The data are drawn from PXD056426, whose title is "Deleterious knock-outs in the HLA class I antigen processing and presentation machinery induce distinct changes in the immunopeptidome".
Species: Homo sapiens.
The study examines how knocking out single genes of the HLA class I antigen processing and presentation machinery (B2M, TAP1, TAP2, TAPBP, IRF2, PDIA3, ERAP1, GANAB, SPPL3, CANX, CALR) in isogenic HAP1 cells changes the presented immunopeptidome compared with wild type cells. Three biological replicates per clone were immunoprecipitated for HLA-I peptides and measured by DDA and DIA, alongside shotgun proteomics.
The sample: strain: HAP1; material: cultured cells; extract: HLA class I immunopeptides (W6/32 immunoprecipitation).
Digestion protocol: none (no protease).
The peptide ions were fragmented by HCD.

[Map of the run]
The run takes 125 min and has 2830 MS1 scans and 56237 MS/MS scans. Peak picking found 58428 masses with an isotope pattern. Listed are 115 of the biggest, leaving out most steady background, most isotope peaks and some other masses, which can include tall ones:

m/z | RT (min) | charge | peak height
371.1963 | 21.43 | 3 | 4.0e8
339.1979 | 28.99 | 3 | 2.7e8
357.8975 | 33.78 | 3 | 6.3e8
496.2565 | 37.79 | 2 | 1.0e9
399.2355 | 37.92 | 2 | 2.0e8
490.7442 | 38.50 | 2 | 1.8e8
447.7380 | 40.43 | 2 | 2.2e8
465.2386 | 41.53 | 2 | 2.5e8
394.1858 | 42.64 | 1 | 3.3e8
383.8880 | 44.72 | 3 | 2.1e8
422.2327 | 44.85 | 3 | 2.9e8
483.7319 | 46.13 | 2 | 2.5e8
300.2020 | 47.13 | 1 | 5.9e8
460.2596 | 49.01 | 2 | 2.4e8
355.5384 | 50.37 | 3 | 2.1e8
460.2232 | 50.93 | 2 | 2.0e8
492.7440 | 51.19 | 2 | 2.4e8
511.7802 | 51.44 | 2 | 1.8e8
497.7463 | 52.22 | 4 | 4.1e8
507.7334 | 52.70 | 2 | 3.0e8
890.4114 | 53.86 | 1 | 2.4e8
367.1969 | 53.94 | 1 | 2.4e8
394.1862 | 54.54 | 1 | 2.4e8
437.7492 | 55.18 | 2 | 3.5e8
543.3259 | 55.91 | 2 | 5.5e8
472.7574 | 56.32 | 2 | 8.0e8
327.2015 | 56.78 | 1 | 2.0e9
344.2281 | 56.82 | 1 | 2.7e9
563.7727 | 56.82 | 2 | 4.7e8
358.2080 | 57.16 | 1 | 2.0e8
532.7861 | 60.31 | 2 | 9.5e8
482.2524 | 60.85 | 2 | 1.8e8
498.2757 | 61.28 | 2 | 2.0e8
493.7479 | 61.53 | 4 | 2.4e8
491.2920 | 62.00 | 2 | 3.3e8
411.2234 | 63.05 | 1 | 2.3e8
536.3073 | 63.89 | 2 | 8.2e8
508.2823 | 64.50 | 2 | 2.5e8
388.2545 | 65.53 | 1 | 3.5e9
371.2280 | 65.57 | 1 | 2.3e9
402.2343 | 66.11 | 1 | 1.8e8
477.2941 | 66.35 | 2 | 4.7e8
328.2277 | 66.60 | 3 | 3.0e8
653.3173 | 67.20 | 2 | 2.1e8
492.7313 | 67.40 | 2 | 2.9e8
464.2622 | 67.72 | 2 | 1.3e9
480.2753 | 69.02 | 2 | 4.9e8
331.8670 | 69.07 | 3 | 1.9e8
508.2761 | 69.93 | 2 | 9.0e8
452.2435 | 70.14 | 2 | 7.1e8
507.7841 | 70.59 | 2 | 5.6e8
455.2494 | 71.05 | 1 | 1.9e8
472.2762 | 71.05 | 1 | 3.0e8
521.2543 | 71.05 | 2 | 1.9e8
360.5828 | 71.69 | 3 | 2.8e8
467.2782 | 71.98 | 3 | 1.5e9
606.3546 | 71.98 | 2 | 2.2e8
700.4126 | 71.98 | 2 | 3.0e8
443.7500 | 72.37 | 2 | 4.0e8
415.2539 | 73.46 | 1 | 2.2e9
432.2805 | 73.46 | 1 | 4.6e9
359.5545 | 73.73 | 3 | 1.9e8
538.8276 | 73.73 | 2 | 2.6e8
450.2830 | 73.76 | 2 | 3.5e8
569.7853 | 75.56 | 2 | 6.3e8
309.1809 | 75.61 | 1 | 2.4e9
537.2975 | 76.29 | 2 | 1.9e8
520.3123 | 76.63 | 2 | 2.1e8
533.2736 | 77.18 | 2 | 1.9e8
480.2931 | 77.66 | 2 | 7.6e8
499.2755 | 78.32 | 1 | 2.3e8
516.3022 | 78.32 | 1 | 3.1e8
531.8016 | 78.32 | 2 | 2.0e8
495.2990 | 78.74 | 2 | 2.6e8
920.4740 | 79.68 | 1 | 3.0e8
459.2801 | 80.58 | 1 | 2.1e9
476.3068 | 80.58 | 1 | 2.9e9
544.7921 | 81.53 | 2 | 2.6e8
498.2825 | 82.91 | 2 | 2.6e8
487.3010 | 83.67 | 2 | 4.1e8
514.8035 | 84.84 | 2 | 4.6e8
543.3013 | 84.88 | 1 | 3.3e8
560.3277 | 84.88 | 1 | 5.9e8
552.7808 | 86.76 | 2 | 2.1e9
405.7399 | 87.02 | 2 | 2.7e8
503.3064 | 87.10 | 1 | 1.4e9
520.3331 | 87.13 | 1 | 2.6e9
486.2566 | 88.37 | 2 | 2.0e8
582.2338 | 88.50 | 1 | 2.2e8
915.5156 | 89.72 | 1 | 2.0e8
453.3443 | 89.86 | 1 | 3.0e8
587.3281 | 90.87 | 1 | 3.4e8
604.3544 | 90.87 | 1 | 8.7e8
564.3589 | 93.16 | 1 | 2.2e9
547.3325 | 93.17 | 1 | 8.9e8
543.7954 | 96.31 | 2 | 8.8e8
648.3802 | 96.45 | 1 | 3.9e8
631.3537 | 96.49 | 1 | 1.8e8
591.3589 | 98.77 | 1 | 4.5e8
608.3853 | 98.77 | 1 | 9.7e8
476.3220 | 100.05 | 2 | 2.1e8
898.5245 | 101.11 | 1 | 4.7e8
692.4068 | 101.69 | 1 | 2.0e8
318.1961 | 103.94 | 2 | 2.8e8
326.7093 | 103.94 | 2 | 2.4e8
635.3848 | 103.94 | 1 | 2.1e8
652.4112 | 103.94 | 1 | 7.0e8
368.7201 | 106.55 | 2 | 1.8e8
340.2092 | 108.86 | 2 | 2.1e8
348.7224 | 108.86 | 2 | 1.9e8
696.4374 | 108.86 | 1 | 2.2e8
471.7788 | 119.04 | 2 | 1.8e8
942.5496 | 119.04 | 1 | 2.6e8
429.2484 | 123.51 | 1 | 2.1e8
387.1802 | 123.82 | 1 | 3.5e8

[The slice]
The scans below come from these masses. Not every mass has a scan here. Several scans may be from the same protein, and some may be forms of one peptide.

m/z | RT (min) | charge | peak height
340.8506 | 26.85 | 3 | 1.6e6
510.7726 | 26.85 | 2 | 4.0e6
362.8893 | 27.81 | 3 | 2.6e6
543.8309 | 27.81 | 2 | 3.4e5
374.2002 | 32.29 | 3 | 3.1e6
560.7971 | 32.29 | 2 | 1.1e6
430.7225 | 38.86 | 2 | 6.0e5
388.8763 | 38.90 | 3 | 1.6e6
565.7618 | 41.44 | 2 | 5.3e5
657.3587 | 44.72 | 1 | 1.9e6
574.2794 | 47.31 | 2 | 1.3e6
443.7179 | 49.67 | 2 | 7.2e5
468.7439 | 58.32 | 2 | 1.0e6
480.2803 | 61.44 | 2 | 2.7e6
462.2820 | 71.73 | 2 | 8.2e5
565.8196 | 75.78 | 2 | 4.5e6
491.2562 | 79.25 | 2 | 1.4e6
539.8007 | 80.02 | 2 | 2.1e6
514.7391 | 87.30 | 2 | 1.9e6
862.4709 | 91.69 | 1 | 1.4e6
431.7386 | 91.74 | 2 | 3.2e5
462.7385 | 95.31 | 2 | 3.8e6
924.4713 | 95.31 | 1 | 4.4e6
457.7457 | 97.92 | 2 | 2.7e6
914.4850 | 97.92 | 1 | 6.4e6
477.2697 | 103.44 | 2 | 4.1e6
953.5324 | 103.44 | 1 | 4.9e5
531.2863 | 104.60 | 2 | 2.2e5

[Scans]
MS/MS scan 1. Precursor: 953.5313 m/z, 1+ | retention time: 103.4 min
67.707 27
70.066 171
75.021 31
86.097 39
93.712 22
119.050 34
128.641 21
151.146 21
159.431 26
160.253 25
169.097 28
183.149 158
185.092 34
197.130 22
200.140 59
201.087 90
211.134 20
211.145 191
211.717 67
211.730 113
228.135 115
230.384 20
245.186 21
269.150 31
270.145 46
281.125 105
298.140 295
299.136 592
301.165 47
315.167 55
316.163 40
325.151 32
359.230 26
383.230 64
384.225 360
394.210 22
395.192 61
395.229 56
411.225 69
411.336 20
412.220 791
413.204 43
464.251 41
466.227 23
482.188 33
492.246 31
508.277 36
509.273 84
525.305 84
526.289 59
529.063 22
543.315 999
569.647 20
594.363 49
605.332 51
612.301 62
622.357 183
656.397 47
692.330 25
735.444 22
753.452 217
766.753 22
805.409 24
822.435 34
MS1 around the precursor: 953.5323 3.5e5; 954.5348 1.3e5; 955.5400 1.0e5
Annotated peaks: y2 +IL at 245.186 | y3 +N at 359.230 | y5 +PS at 543.315 | y6 +L at 656.397 | y7 +P at 753.452 | b2 +AE at 201.087 | b3 +P at 298.140 | b4 +L at 411.225 | b5 +P at 508.277 | b8 +SNI at 822.435 | y5-H2O at 525.305 | y5-NH3 at 526.289 | y7-H2O at 735.444 | b7-NH3 at 692.330 | b8-NH3 at 805.409 | a3 at 270.145 | a4 at 383.230 | int. PSN-H2O at 281.125 | int. PSN at 299.136 | int. SNI at 315.167 | int. PLPS at 395.229 | int. LPSN at 412.220 | int. PLPSN at 509.273 | int. PLPSNI at 622.357 | imm. P at 70.066 | imm. L/I at 86.097
Possible peptides:
- AEPLPSNIL (near certain)
From: Ubiquitin-conjugating enzyme E2 J2 (UBE2J2, Q8N2K1)

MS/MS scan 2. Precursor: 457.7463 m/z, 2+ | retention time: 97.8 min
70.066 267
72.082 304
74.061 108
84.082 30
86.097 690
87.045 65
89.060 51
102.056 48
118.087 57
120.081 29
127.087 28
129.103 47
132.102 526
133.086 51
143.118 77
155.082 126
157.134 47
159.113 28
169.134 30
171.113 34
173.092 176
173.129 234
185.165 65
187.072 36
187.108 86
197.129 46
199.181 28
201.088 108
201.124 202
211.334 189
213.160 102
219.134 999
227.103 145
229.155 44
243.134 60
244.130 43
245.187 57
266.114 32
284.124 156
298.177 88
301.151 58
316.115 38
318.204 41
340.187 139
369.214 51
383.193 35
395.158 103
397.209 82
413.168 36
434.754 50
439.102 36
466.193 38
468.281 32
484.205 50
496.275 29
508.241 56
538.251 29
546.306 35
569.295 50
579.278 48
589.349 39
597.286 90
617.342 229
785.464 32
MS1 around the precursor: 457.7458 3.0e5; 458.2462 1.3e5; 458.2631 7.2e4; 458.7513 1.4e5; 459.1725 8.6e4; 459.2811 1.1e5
Annotated peaks: y1 +L at 132.102 | y2 +S at 219.134 | y3 +V at 318.204 | b2 +AE at 201.088 | b5 +GPE at 484.205 | b6 +L at 597.286 | y2-H2O at 201.124 | b5-H2O at 466.193 | b6-H2O at 579.278 | a2 at 173.092 | a6 at 569.295 | int. GP-CO at 127.087 | int. GP at 155.082 | int. VS-CO at 159.113 | int. LV-CO at 185.165 | int. EG at 187.072 | int. VS at 187.108 | int. LV at 213.160 | int. PE at 227.103 | int. EL at 243.134 | int. EGP-H2O at 266.114 | int. EGP at 284.124 | int. PEL at 340.187 | int. GPEL at 397.209 | int. EGPE at 413.168 | imm. P at 70.066 | imm. V at 72.082 | imm. L/I at 86.097 | imm. E at 102.056
Possible peptides:
- AEGPELVSL (very likely)
From: MHC class I polypeptide-related sequence A (MICA, Q29983) (or a close relative)

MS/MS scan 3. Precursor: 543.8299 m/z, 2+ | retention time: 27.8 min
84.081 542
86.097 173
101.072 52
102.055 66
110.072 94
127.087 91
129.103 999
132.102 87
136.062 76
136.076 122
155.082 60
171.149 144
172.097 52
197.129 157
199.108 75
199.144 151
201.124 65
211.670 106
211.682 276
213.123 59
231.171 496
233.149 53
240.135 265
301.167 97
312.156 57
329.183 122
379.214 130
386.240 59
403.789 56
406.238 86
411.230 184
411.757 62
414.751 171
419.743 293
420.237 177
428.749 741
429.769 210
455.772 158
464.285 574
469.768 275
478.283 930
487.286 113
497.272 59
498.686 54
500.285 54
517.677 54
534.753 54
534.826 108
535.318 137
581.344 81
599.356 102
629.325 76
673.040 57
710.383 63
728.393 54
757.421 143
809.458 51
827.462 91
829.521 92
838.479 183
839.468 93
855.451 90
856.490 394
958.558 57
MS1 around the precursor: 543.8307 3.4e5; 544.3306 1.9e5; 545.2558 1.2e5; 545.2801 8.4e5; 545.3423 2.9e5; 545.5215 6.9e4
Annotated peaks: y1 +L at 132.102 | y2 +V at 231.171 | y7 at 829.521 | y8 +E at 958.558 | b3 +KEK at 386.240 | b5 +QD at 629.325 | b6 +K at 757.421 | b6(2+) at 379.214 | b7 +V at 856.490 | b7(2+) at 428.749 | b8(2+) +V at 478.283 | b2-H2O at 240.135 | b4-NH3 at 497.272 | b7-H2O at 838.479 | b7-NH3 at 839.468 | b7-H2O(2+) at 419.743 | b7-NH3(2+) at 420.237 | b8-NH3(2+) at 469.768 | precursor-H2O(2+) at 534.826 | precursor-NH3(2+) at 535.318 | int. VV-CO at 171.149 | int. VV at 199.144 | int. KQDK at 500.285 | imm. K-NH3 at 84.081 | imm. L/I at 86.097 | imm. Q at 101.072 | imm. E at 102.055
Possible peptides:
- KEKQDKVVL (near certain)
From: Signal-induced proliferation-associated 1-like protein 3 (SIPA1L3, O60292)

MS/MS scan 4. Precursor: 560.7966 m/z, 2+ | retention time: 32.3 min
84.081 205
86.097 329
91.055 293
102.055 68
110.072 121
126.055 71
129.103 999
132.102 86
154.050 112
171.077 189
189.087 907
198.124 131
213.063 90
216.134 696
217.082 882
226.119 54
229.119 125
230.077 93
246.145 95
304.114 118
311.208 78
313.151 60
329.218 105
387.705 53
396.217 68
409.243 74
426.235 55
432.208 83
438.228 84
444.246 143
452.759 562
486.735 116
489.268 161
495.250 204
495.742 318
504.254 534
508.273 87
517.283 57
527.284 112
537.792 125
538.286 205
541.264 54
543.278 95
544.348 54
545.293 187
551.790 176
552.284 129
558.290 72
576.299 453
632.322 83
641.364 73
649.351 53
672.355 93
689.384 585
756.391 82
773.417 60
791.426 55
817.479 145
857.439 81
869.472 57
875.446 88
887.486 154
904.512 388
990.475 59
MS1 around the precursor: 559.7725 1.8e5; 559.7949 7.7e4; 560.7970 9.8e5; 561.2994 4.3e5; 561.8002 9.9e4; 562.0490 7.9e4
Annotated peaks: y1 +L at 132.102 | y2 +N at 246.145 | y4 +KD at 489.268 | y5 +S at 576.299 | y6 +L at 689.384 | y7 +K at 817.479 | y7(2+) at 409.243 | y8 +S at 904.512 | y8(2+) at 452.759 | y9(2+) +E at 517.283 | b2 +SE at 217.082 | b3 +S at 304.114 | b4 +K at 432.208 | b5 +L at 545.293 | b6 +S at 632.322 | b8 +KD at 875.446 | b8(2+) at 438.228 | b9(2+) +N at 495.250 | y2-NH3 at 229.119 | y5-H2O at 558.290 | y6-NH3 at 672.355 | y8-NH3 at 887.486 | y8-NH3(2+) at 444.246 | y9-H2O(2+) at 508.273 | b5-H2O at 527.284 | b8-H2O at 857.439 | b9-NH3(2+) at 486.735 | a2 at 189.087 | precursor-H2O(2+) at 551.790 | precursor-NH3(2+) at 552.284 | int. SK-H2O at 198.124 | int. SK at 216.134 | int. DN at 230.077 | int. SKL-H2O at 311.208 | int. SKL at 329.218 | imm. K-NH3 at 84.081 | imm. L/I at 86.097 | imm. E at 102.055
Possible peptides:
- SESKLSKDNL (near certain)
From: U3 small nucleolar RNA-associated protein 18 homolog (UTP18, Q9Y5J1)

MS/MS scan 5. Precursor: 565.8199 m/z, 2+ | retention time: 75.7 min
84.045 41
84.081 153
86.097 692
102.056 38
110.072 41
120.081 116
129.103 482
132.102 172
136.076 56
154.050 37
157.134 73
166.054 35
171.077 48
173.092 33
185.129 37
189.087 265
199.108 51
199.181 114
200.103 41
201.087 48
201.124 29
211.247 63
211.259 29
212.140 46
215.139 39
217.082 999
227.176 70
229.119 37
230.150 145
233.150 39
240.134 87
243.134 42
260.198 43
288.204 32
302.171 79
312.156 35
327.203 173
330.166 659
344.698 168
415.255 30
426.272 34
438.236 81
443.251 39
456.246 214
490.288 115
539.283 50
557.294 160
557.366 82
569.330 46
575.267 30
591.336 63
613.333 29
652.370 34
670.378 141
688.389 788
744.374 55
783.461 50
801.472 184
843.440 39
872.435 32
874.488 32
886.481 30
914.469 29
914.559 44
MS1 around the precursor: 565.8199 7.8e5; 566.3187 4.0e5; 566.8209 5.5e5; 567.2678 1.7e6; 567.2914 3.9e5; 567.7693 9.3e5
Annotated peaks: y1 +L at 132.102 | y2 +T at 233.150 | y4 +KE at 490.288 | y5 +T at 591.336 | y6 +P at 688.389 | y6(2+) at 344.698 | y7 +L at 801.472 | y8 +I at 914.559 | b2 +SE at 217.082 | b3 +I at 330.166 | b4 +L at 443.251 | y2-H2O at 215.139 | y6-H2O at 670.378 | y7-H2O at 783.461 | b3-H2O at 312.156 | a2 at 189.087 | a3 at 302.171 | a4 at 415.255 | int. PT at 199.108 | int. IL-CO at 199.181 | int. TK-H2O at 212.140 | int. IL at 227.176 | int. TK at 230.150 | int. EI at 243.134 | int. PTK at 327.203 | int. PTKE at 456.246 | int. PTKET at 557.294 | imm. E-H2O at 84.045 | imm. K-NH3 at 84.081 | imm. L/I at 86.097 | imm. E at 102.056
Possible peptides:
- SEILPTKETL (near certain)
From: Transcriptional regulator Kaiso (ZBTB33, Q86T24)

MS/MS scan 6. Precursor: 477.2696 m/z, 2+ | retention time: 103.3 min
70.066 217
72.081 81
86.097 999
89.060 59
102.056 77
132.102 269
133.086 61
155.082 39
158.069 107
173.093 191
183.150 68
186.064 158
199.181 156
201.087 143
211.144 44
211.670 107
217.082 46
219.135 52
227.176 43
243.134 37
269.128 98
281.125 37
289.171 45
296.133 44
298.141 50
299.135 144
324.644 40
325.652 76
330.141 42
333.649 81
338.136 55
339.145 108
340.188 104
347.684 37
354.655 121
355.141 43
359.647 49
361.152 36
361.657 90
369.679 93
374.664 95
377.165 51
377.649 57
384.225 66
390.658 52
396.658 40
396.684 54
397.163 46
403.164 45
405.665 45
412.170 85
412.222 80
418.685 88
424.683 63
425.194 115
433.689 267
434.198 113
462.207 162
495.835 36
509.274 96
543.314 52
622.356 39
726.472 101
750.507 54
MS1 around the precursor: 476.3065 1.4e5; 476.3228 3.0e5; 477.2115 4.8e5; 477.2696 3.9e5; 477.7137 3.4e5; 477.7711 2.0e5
The same neutral mass as scan 1, at another charge and at about the same time. The peaks in common include scan 1's b2, b3 and y5.
Annotated peaks: y1 +L at 132.102 | y5 at 543.314 | b2 +AE at 201.087 | b3 +P at 298.141 | y2-H2O at 227.176 | a2 at 173.093 | int. PSN-H2O at 281.125 | int. PSN at 299.135 | int. EPL at 340.188 | int. LPSN at 412.222 | int. PLPSN at 509.274 | int. PLPSNI at 622.356 | imm. P at 70.066 | imm. L/I at 86.097 | imm. E at 102.056
Possible peptides:
- AEPLPSNIL (very likely)
From: Ubiquitin-conjugating enzyme E2 J2 (UBE2J2, Q8N2K1)

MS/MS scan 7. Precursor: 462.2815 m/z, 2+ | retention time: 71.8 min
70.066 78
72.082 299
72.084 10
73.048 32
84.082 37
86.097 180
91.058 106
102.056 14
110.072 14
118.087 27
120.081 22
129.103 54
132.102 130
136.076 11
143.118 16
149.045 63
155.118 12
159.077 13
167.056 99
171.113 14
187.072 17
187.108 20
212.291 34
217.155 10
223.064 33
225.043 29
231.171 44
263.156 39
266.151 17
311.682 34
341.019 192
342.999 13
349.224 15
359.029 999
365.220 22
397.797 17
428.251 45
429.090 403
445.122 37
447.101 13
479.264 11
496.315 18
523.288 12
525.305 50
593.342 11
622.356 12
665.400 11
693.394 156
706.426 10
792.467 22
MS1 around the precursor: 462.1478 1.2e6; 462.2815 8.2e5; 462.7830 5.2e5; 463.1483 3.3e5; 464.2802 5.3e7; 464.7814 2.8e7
Annotated peaks: y1 +L at 132.102 | y2 +V at 231.171 | y5 +PPA at 496.315 | b4 at 428.251 | b5 +P at 525.305 | b5(2+) at 263.156 | b6 +P at 622.356 | b6(2+) at 311.682 | b7 +A at 693.394 | b8 +V at 792.467 | a7 at 665.400 | int. APP at 266.151 | int. VAPP at 365.220 | imm. P at 70.066 | imm. V at 72.082 | imm. K-NH3 at 84.082 | imm. L/I at 86.097 | imm. E at 102.056
Possible peptides:
- KEVAPPAVL (near certain)
From: Tyrosine-protein kinase JAK2 (JAK2, O60674)

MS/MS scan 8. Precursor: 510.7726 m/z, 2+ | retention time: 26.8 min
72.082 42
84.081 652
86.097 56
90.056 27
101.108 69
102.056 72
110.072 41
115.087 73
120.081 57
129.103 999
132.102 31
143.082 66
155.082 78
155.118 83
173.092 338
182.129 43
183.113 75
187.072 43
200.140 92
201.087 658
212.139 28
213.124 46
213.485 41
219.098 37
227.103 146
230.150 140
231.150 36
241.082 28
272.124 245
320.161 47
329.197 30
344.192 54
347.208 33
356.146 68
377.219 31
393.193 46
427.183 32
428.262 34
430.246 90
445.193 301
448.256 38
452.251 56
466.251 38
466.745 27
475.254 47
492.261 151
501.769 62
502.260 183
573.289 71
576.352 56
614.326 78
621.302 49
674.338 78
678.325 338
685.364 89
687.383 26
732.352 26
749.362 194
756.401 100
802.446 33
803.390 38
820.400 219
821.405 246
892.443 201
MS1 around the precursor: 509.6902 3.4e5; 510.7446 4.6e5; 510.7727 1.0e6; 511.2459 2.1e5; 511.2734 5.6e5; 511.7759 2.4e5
Annotated peaks: y1 +A at 90.056 | y2 +E at 219.098 | y4 +PE at 445.193 | y5 +K at 573.289 | y6 +T at 674.338 | y7 +F at 821.405 | y8 +A at 892.443 | b2 +KA at 200.140 | b3 +F at 347.208 | b4 +T at 448.256 | b5 +K at 576.352 | b7 +PE at 802.446 | b8(2+) +E at 466.251 | y2-H2O at 201.087 | y4-H2O at 427.183 | y7-H2O at 803.390 | b2-H2O at 182.129 | b2-NH3 at 183.113 | b3-H2O at 329.197 | b4-H2O at 430.246 | a1 at 101.108 | precursor-H2O(2+) at 501.769 | precursor-NH3(2+) at 502.260 | int. AFT at 320.161 | int. PEE at 356.146 | int. FTK at 377.219 | imm. K-NH3 at 84.081 | imm. E at 102.056 | imm. F at 120.081
Possible peptides:
- KAFTKPEEA (near certain)
From: Trifunctional purine biosynthetic protein adenosine-3 (GART, P22102)

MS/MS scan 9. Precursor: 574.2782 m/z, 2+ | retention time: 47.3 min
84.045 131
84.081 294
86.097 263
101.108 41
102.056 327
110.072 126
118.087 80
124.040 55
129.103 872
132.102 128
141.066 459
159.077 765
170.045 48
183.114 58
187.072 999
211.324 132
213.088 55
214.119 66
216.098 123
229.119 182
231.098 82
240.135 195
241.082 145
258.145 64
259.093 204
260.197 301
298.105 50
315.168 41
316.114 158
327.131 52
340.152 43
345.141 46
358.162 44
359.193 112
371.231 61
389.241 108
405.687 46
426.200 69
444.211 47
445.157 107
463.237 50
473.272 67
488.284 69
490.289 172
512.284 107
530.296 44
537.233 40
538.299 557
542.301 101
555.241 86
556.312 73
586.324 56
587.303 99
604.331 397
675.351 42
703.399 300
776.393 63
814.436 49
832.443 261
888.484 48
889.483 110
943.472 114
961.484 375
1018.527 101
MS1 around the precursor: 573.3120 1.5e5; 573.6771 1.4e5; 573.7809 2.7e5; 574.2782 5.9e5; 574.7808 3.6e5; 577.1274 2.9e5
Annotated peaks: y1 +L at 132.102 | y2 +K at 260.197 | y3 +E at 389.241 | y4 +T at 490.289 | y5 +N at 604.331 | y6 +V at 703.399 | y7 +E at 832.443 | y8 +E at 961.484 | b2 +GE at 187.072 | b3 +E at 316.114 | b4 +E at 445.157 | y3-H2O at 371.231 | y5-H2O at 586.324 | y5-NH3 at 587.303 | y7-H2O at 814.436 | y8-H2O at 943.472 | b3-H2O at 298.105 | a2 at 159.077 | int. TE-H2O at 213.088 | int. VN at 214.119 | int. NT at 216.098 | int. EV at 229.119 | int. TE at 231.098 | int. EK-H2O at 240.135 | int. EE-H2O at 241.082 | int. EK at 258.145 | int. EE at 259.093 | int. VNT at 315.168 | int. NTE-H2O at 327.131 | int. EEV-H2O at 340.152 | int. NTE at 345.141 | int. EEV at 358.162 | int. TEK at 359.193 | int. EVNT at 444.211 | imm. E-H2O at 84.045 | imm. K-NH3 at 84.081 | imm. L/I at 86.097 | imm. K at 101.108 | imm. E at 102.056
Possible peptides:
- GEEEVNTEKL (near certain)
From: Putative PIP5K1A and PSMD4-like protein (PIPSL, A2A3N6) (or a close relative)

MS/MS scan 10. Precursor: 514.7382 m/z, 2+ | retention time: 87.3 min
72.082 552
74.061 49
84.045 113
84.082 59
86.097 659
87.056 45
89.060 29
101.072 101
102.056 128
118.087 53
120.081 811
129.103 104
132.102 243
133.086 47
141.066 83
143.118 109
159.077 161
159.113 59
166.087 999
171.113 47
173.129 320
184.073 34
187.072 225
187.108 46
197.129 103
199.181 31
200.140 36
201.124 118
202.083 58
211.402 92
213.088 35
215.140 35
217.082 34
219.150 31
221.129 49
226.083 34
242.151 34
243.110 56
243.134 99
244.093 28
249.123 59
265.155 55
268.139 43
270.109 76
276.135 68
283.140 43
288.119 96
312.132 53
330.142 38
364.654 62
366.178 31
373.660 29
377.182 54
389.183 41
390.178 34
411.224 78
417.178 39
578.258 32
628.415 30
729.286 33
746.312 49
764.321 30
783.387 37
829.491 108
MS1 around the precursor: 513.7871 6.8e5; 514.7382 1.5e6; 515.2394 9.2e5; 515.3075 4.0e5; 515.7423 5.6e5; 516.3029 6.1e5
Annotated peaks: y1 +F at 166.087 | y2 +V at 265.155 | b2 +GE at 187.072 | b3 +T at 288.119 | b7 at 764.321 | b3-H2O at 270.109 | b4-H2O at 417.178 | b7-H2O at 746.312 | a2 at 159.077 | int. SV-CO at 159.113 | int. NS-H2O at 184.073 | int. SV at 187.108 | int. NS at 202.083 | int. TF-CO at 221.129 | int. QN at 243.110 | int. TF at 249.123 | int. FQ at 276.135 | int. QNS-H2O at 312.132 | int. QNS at 330.142 | int. TFQ at 377.182 | int. FQN at 390.178 | imm. V at 72.082 | imm. T at 74.061 | imm. E-H2O at 84.045 | imm. N at 87.056 | imm. Q at 101.072 | imm. E at 102.056 | imm. F at 120.081
Possible peptides:
- GETFQNSVF (very likely)
From: Stearoyl-CoA desaturase (SCD, O00767)

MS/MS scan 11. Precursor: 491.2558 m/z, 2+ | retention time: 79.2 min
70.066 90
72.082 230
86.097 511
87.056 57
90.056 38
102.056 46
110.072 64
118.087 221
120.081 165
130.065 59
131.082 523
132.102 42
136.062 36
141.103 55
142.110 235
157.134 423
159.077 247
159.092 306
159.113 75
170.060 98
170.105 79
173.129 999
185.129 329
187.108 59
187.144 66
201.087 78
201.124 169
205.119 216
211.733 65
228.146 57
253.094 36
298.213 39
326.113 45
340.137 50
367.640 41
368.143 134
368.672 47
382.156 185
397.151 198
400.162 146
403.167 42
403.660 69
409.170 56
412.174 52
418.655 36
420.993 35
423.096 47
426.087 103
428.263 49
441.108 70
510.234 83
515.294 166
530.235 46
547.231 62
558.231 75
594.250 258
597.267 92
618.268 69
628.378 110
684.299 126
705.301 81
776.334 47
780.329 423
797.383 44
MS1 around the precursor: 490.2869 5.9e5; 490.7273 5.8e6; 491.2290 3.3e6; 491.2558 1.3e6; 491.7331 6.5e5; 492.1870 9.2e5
Annotated peaks: no ion series assigned
Possible peptides: no peptide assigned

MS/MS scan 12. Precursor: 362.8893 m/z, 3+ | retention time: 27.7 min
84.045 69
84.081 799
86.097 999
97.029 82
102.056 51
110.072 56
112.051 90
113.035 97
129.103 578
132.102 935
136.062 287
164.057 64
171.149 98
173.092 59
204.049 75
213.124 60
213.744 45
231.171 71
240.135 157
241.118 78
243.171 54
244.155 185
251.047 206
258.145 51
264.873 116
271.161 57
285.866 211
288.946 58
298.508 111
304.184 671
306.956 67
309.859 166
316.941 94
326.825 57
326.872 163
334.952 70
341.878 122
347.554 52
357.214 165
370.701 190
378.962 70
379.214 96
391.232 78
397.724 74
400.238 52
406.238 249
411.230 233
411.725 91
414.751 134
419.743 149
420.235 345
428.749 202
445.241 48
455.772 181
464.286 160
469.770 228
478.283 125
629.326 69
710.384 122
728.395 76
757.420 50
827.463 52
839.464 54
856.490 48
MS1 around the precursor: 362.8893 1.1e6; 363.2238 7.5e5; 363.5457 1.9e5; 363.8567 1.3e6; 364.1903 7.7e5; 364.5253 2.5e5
Same neutral mass as scan 3, in a different charge state and at about the same time. Recurring here: scan 3's b5, b6, b6(2+), b7, b7(2+), b8(2+), y1 and y2.
Annotated peaks: y1 +L at 132.102 | y2 +V at 231.171 | b2 +KE at 258.145 | b5 +KQD at 629.326 | b6 +K at 757.420 | b6(2+) at 379.214 | b7 +V at 856.490 | b7(2+) at 428.749 | b8(2+) +V at 478.283 | b2-H2O at 240.135 | b2-NH3 at 241.118 | b6-NH3(2+) at 370.701 | b7-NH3 at 839.464 | b7-H2O(2+) at 419.743 | b7-NH3(2+) at 420.235 | b8-NH3(2+) at 469.770 | precursor-NH3(3+) at 357.214 | imm. E-H2O at 84.045 | imm. K-NH3 at 84.081 | imm. L/I at 86.097 | imm. E at 102.056
Possible peptides:
- KEKQDKVVL (near certain)
From: Signal-induced proliferation-associated 1-like protein 3 (SIPA1L3, O60292)

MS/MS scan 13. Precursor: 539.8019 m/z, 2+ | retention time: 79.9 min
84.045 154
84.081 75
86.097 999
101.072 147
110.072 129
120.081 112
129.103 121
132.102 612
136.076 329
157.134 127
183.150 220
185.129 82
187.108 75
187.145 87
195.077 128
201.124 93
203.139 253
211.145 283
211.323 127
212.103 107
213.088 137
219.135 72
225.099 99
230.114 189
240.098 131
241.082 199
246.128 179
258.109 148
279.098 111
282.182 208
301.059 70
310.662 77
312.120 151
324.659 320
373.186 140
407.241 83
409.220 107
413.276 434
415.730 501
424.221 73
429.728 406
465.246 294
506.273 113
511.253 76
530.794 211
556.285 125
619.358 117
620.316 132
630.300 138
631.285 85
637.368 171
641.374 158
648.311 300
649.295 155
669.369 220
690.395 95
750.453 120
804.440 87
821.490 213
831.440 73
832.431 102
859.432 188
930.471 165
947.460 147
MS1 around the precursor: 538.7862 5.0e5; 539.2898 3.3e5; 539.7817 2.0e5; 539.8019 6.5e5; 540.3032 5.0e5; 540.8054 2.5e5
Annotated peaks: y1 +L at 132.102 | y2 +A at 203.139 | y4 +PL at 413.276 | y6 +SH at 637.368 | y7 +L at 750.453 | y8 +A at 821.490 | b2 +QE at 258.109 | y2-H2O at 185.129 | y6-H2O at 619.358 | b2-H2O at 240.098 | b2-NH3 at 241.082 | b3-NH3 at 312.120 | b4-H2O at 424.221 | b5-H2O at 511.253 | b6-H2O at 648.311 | b6-NH3 at 649.295 | b6-H2O(2+) at 324.659 | b7-H2O(2+) at 373.186 | b8-NH3 at 859.432 | b8-H2O(2+) at 429.728 | b9-NH3 at 930.471 | b9-H2O(2+) at 465.246 | a1 at 101.072 | a2 at 230.114 | precursor-H2O(2+) at 530.794 | int. PL-CO at 183.150 | int. LS at 201.124 | int. PL at 211.145 | int. SH at 225.099 | int. PLA at 282.182 | int. ALSH at 409.220 | imm. E-H2O at 84.045 | imm. L/I at 86.097 | imm. H at 110.072
Possible peptides:
- QEALSHPLAL (near certain)
From: Nuclear pore complex protein Nup160 (NUP160, Q12769)

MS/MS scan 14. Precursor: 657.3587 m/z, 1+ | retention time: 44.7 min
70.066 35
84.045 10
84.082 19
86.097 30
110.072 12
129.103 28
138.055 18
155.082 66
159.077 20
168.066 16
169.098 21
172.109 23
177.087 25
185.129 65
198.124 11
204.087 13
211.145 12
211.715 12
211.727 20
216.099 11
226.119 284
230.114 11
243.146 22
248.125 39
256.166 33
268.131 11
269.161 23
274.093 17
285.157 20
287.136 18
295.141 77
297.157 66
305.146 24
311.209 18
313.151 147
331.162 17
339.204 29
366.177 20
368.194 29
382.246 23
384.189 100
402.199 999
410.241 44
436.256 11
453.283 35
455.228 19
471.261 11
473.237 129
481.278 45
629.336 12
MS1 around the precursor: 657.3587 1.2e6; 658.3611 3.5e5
Annotated peaks: y2 +SA at 177.087 | y3 +A at 248.125 | y4 +G at 305.146 | y5 +P at 402.199 | y6 +A at 473.237 | b2 +LA at 185.129 | b3 +A at 256.166 | b5 +PG at 410.241 | b6 +A at 481.278 | y2-H2O at 159.077 | y3-H2O at 230.114 | y4-H2O at 287.136 | y5-H2O at 384.189 | y6-H2O at 455.228 | a5 at 382.246 | a6 at 453.283 | int. PG at 155.082 | int. AP at 169.098 | int. GAS at 216.099 | int. APG at 226.119 | int. AAPG at 297.157 | int. PGAS at 313.151 | imm. P at 70.066 | imm. L/I at 86.097
Possible peptides:
- LAAPGASA (near certain)
From: Voltage-dependent calcium channel subunit alpha-2/delta-2 (CACNA2D2, Q9NY47)

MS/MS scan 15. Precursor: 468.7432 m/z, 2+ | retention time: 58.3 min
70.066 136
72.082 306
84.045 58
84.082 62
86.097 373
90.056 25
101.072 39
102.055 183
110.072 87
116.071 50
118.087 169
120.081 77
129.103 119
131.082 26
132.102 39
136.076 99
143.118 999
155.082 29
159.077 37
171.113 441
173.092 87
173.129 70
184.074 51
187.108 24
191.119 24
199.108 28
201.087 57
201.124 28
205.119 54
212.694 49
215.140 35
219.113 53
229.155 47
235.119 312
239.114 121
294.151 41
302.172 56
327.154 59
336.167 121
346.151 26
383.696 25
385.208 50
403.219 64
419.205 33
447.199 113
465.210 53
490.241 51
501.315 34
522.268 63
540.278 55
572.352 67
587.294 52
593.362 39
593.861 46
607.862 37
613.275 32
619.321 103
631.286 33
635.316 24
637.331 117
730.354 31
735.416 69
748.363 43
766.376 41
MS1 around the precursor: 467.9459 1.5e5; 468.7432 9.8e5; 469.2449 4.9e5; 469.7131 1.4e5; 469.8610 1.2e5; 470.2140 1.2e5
Annotated peaks: y1 +V at 118.087 | y2 +S at 205.119 | y3 +P at 302.172 | y4 +T at 403.219 | y5 +H at 540.278 | y6 +P at 637.331 | y7 +E at 766.376 | b2 +GL at 171.113 | b6 at 635.316 | y2-H2O at 187.108 | y4-H2O at 385.208 | y5-H2O at 522.268 | y6-H2O at 619.321 | y7-H2O at 748.363 | a2 at 143.118 | int. TP at 199.108 | int. PH at 235.119 | int. HT at 239.114 | int. PHT at 336.167 | int. EPHT at 465.210 | imm. P at 70.066 | imm. V at 72.082 | imm. E-H2O at 84.045 | imm. L/I at 86.097 | imm. E at 102.055 | imm. H at 110.072
Possible peptides:
- GLEPHTPSV (near certain)
From: Zinc finger protein 317 (ZNF317, Q96PQ6)

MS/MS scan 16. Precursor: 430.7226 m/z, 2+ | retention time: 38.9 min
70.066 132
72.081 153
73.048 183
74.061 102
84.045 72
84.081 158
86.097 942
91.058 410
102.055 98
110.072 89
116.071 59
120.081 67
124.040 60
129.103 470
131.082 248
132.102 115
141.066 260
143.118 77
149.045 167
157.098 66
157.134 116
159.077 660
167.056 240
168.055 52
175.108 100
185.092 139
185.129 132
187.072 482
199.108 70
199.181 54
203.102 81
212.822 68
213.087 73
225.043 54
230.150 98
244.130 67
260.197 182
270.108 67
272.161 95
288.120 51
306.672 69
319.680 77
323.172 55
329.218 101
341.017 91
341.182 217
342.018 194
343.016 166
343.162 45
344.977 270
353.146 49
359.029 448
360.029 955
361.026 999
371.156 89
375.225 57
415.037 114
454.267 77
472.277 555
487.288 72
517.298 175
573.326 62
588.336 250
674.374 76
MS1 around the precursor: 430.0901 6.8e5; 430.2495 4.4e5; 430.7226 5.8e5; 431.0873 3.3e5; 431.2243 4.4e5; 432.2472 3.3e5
Annotated peaks: y1 +L at 132.102 | y2 +K at 260.197 | y3 +D at 375.225 | y4 +P at 472.277 | y5 +T at 573.326 | y6 +T at 674.374 | b2 +GE at 187.072 | b3 +T at 288.120 | y4-H2O at 454.267 | b3-H2O at 270.108 | b4-H2O at 371.156 | a2 at 159.077 | int. PDK at 341.182 | imm. P at 70.066 | imm. T at 74.061 | imm. E-H2O at 84.045 | imm. K-NH3 at 84.081 | imm. L/I at 86.097 | imm. E at 102.055
Possible peptides:
- GETTPDKL (near certain)
From: NADH dehydrogenase [ubiquinone] flavoprotein 2, mitochondrial (NDUFV2, P19404)

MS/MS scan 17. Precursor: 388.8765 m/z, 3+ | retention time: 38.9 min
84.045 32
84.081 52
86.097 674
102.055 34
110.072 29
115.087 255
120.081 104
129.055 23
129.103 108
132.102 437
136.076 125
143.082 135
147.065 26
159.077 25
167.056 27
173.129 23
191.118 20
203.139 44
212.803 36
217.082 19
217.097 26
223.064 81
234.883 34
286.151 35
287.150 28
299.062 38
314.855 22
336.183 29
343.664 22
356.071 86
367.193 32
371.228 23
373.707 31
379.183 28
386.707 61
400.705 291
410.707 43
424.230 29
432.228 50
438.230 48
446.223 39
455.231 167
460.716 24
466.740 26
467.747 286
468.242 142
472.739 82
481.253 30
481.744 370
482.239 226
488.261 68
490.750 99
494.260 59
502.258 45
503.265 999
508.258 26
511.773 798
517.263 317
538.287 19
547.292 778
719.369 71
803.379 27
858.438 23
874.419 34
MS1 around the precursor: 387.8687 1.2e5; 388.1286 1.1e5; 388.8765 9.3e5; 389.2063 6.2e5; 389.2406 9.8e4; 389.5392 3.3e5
Annotated peaks: y1 +L at 132.102 | y2 +A at 203.139 | y7 at 719.369 | y9(2+) +FR at 511.773 | y10(2+) +A at 547.292 | b2 +AA at 143.082 | b7(2+) at 373.707 | b8(2+) +E at 438.230 | b9(2+) +S at 481.744 | b10(2+) +A at 517.263 | y9-NH3(2+) at 503.265 | y10-H2O(2+) at 538.287 | b9-H2O(2+) at 472.739 | b10-H2O(2+) at 508.258 | a2 at 115.087 | int. SA at 159.077 | int. ES at 217.082 | int. RE at 286.151 | imm. E-H2O at 84.045 | imm. L/I at 86.097 | imm. E at 102.055 | imm. F at 120.081
Possible peptides:
- AAFRSGRESAL (near certain)
From: von Willebrand factor A domain-containing protein 1 (VWA1, Q6PCB0)

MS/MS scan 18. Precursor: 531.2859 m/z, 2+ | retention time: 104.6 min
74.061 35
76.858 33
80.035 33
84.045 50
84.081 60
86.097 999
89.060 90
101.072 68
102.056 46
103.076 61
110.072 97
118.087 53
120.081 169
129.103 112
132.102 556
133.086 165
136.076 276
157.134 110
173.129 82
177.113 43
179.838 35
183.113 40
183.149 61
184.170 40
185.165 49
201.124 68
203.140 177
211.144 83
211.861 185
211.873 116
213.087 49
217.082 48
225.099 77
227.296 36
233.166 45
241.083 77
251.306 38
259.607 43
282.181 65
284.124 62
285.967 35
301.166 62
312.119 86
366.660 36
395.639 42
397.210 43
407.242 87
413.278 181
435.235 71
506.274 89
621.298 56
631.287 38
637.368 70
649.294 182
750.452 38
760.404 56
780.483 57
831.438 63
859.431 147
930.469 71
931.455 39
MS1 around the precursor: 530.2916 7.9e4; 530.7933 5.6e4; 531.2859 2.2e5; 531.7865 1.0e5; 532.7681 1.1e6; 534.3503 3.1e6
Compared with scan 13, the neutral mass is about 17.03 Da lighter. Shared peaks include that scan's y1, y2, y4, y6 and y7. Moved by the same mass: scan 13's b2 to 241.083.
Annotated peaks: y1 +L at 132.102 | y2 +A at 203.140 | y4 +PL at 413.278 | y6 +SH at 637.368 | y7 +L at 750.452 | b2 +[-17.0265]-QE at 241.083 | b3 +A at 312.119 | b6 +LSH at 649.294 | b8 +PL at 859.431 | b9 +A at 930.469 | b6-H2O at 631.287 | a1 at 84.045 | a2 at 213.087 | a3 at 284.124 | a6 at 621.298 | a8 at 831.438 | int. LS-CO at 173.129 | int. LS-H2O at 183.113 | int. PL-CO at 183.149 | int. LS at 201.124 | int. PL at 211.144 | int. SH at 225.099 | int. PLA at 282.181 | int. LSHP at 435.235 | imm. L/I at 86.097 | imm. Q at 101.072 | imm. E at 102.056 | imm. H at 110.072
Possible peptides:
- [-17.0265]-QEALSHPLAL (near certain)
From: Nuclear pore complex protein Nup160 (NUP160, Q12769)

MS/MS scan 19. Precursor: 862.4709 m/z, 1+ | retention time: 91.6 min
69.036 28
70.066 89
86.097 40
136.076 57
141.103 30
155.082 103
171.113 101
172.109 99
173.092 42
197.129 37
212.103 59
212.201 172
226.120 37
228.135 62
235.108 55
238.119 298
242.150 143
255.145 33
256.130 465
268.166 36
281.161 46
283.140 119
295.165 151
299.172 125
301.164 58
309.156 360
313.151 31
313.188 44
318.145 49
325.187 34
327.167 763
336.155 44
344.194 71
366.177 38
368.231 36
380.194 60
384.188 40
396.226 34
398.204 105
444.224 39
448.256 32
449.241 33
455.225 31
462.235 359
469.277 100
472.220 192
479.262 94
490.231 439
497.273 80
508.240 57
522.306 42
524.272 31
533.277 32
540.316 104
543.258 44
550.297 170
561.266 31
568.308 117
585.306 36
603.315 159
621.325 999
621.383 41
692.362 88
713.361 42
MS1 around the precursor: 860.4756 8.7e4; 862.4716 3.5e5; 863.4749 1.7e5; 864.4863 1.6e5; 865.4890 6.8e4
Annotated peaks: y2 +YL at 295.165 | y5 +GTA at 524.272 | y6 +P at 621.325 | y7 +A at 692.362 | b2 +GL at 171.113 | b3 +A at 242.150 | b5 +PG at 396.226 | b6 +T at 497.273 | b7 +A at 568.308 | y4-H2O at 449.241 | y6-H2O at 603.315 | b6-H2O at 479.262 | b7-H2O at 550.297 | b8-H2O at 713.361 | a5 at 368.231 | a6 at 469.277 | a7 at 540.316 | int. APG at 226.120 | int. PGT-H2O at 238.119 | int. PGT at 256.130 | int. TAY-H2O at 318.145 | int. APGT at 327.167 | int. TAY at 336.155 | int. PGTAY at 490.231 | imm. P at 70.066 | imm. L/I at 86.097 | imm. Y at 136.076
Possible peptides:
- GLAPGTAYL (near certain)
From: von Willebrand factor A domain-containing protein 1 (VWA1, Q6PCB0)

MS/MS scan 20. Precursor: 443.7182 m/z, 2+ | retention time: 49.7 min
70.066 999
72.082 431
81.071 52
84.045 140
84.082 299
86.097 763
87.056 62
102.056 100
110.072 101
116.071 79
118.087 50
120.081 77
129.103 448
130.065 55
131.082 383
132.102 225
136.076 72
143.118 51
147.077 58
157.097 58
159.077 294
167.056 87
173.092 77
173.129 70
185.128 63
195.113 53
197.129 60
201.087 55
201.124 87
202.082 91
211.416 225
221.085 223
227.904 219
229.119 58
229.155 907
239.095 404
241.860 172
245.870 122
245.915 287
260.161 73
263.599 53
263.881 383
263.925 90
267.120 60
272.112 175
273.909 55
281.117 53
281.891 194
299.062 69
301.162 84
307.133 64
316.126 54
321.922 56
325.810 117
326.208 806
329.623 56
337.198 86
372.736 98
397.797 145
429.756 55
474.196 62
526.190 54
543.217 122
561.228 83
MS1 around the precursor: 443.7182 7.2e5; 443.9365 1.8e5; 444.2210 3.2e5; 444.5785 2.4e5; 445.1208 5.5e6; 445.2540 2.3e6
Annotated peaks: y1 +L at 132.102 | y2 +P at 229.155 | y3 +P at 326.208 | b2 +SA at 159.077 | b5 +SNN at 474.196 | b6 +S at 561.228 | b6-H2O at 543.217 | a2 at 131.082 | int. PP at 195.113 | int. SN at 202.082 | int. SNN at 316.126 | imm. P at 70.066 | imm. L/I at 86.097 | imm. N at 87.056
Possible peptides:
- SASNNSPPL (near certain)
From: Transcriptional regulator Kaiso (ZBTB33, Q86T24)

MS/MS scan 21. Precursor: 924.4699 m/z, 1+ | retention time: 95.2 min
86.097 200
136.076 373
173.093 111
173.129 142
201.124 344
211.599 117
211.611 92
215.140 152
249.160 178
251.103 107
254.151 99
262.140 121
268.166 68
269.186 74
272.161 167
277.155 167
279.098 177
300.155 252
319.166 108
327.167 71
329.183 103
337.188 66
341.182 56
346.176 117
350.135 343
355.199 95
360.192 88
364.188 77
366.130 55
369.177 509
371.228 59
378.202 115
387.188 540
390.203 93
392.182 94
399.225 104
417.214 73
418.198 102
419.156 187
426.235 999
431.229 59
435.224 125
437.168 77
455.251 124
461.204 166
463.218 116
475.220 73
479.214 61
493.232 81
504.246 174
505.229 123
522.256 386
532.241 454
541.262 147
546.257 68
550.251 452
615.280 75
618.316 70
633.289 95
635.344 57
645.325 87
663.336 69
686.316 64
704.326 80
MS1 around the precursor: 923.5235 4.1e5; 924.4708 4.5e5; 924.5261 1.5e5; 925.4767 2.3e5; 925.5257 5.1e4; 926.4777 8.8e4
Annotated peaks: y3 +TAA at 262.140 | b2 +SL at 201.124 | b3 +A at 272.161 | b4 +D at 387.188 | b5 +Y at 550.251 | b6 +I at 663.336 | b4-H2O at 369.177 | b5-H2O at 532.241 | b6-H2O at 645.325 | a2 at 173.129 | a5 at 522.256 | a6 at 635.344 | int. LAD at 300.155 | int. ADY at 350.135 | int. YIT-H2O at 360.192 | int. YIT at 378.202 | int. DYI at 392.182 | int. LADY at 463.218 | int. DYIT at 493.232 | imm. L/I at 86.097 | imm. Y at 136.076
Possible peptides:
- SLADYITAA (near certain)
From: DNA replication licensing factor MCM7 (MCM7, P33993)

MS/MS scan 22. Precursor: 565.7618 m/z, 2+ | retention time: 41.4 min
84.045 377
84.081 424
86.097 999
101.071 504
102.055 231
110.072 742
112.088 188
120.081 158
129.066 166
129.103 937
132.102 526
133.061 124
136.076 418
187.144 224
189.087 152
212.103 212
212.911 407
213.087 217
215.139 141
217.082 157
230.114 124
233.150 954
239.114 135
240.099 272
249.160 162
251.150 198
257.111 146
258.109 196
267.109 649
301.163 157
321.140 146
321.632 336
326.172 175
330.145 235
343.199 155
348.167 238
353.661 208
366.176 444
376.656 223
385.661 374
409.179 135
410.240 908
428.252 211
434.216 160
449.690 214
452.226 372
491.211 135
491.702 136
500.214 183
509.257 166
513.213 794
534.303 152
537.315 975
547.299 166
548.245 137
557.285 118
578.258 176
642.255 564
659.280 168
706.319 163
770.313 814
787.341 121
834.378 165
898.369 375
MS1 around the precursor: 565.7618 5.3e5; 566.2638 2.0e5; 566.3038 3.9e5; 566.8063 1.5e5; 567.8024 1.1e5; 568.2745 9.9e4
Annotated peaks: y1 +L at 132.102 | y2 +T at 233.150 | b2 +HE at 267.109 | b3 +V at 366.176 | b4 +M[+15.9949] at 513.213 | b4(2+) at 257.111 | b5 +E at 642.255 | b5(2+) at 321.632 | b6 +Q at 770.313 | b6(2+) at 385.661 | b7 +Q at 898.369 | b7(2+) at 449.690 | b8(2+) +T at 500.214 | y2-H2O at 215.139 | y3-H2O at 343.199 | b3-H2O at 348.167 | b5-CH4SO at 578.258 | b6-CH4SO at 706.319 | b6-H2O(2+) at 376.656 | b7-CH4SO at 834.378 | b8-H2O(2+) at 491.211 | b8-NH3(2+) at 491.702 | a2 at 239.114 | int. QT-H2O at 212.103 | int. QT at 230.114 | int. EQ-H2O at 240.099 | int. EQ at 258.109 | imm. E-H2O at 84.045 | imm. L/I at 86.097 | imm. Q at 101.071 | imm. E at 102.055 | imm. H at 110.072
Possible peptides:
- HEVM[+15.9949]EQQTL (toss-up)
- HEVM[+15.9949]EQQTI (toss-up)
From: DNA replication licensing factor MCM7 (MCM7, P33993) (or a close relative)

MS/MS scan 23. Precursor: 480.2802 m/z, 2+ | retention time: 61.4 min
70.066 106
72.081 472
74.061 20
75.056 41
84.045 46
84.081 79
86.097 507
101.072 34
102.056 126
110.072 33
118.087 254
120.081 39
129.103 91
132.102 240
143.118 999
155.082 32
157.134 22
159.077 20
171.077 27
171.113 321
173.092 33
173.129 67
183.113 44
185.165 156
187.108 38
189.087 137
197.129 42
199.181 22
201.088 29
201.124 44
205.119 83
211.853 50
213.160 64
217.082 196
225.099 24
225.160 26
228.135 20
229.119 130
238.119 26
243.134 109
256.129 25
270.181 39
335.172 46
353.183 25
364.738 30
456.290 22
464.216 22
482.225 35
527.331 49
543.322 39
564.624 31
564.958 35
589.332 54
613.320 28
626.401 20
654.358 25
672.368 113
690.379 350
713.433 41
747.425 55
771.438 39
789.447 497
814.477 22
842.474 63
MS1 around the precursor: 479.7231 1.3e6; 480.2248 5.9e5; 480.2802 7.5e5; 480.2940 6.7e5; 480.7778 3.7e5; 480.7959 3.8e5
Annotated peaks: y1 +V at 118.087 | y5 at 589.332 | y6 +T at 690.379 | y7 +V at 789.447 | b2 +GI at 171.113 | b3 +V at 270.181 | b5 +TR at 527.331 | b6 +V at 626.401 | b7 +S at 713.433 | b8 +E at 842.474 | y2-H2O at 229.119 | y6-H2O at 672.368 | y7-H2O at 771.438 | a2 at 143.118 | a8 at 814.477 | int. VT-CO at 173.129 | int. VT-H2O at 183.113 | int. IV-CO at 185.165 | int. VS at 187.108 | int. SE-CO at 189.087 | int. VT at 201.124 | int. IV at 213.160 | int. SE at 217.082 | imm. V at 72.081 | imm. T at 74.061 | imm. E-H2O at 84.045 | imm. L/I at 86.097 | imm. E at 102.056
Possible peptides:
- GIVTRVSEV (near certain)
From: DNA replication licensing factor MCM7 (MCM7, P33993)

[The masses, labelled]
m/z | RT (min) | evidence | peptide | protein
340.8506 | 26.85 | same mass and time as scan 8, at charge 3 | KAFTKPEEA | GART
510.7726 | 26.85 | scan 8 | KAFTKPEEA | GART
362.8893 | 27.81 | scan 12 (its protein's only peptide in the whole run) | KEKQDKVVL | SIPA1L3 (rests on one peptide)
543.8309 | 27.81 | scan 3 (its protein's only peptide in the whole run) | KEKQDKVVL | SIPA1L3 (rests on one peptide)
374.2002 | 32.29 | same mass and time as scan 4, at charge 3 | SESKLSKDNL | UTP18
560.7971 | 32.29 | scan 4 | SESKLSKDNL | UTP18
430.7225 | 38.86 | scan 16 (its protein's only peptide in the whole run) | GETTPDKL | NDUFV2 (rests on one peptide)
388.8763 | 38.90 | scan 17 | AAFRSGRESAL | VWA1
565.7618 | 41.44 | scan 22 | HEVM[+15.9949]EQQTL (I or L uncertain) | MCM7 (or a close relative)
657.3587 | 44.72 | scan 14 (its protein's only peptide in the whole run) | LAAPGASA | CACNA2D2 (rests on one peptide)
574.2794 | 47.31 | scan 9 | GEEEVNTEKL | PIPSL (or a close relative)
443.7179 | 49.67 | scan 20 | SASNNSPPL | ZBTB33
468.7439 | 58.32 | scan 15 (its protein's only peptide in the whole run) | GLEPHTPSV | ZNF317 (rests on one peptide)
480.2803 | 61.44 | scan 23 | GIVTRVSEV | MCM7
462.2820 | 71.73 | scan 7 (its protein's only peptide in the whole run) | KEVAPPAVL | JAK2 (rests on one peptide)
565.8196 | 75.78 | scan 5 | SEILPTKETL | ZBTB33
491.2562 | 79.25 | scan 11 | unknown | -
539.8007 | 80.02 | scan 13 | QEALSHPLAL | NUP160
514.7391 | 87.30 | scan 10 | GETFQNSVF | SCD
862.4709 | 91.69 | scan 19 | GLAPGTAYL | VWA1
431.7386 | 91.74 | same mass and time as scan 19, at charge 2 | GLAPGTAYL | VWA1
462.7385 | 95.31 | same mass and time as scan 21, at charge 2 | SLADYITAA | MCM7
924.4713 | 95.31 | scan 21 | SLADYITAA | MCM7
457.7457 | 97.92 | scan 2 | AEGPELVSL | MICA (or a close relative)
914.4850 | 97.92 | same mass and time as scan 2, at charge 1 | AEGPELVSL | MICA (or a close relative)
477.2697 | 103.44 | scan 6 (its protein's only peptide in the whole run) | AEPLPSNIL | UBE2J2 (rests on one peptide)
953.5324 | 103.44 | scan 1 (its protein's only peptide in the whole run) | AEPLPSNIL | UBE2J2 (rests on one peptide)
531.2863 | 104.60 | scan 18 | [-17.0265]-QEALSHPLAL | NUP160

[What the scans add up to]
- Scans 5 and 20: 2 peptides of Transcriptional regulator Kaiso (ZBTB33, Q86T24). These scans cover residues 199-208 and 232-240 of its 672 residues.
- Scans 17 and 19: 2 peptides of von Willebrand factor A domain-containing protein 1 (VWA1, Q6PCB0). These scans cover residues 392-400 and 405-415 of its 445 residues.
- Scans 21, 22 and 23: 3 peptides of DNA replication licensing factor MCM7 (MCM7, P33993). These scans cover residues 165-173, 459-467 and 576-584 of its 719 residues. 1 of the peptides could also come from a close relative.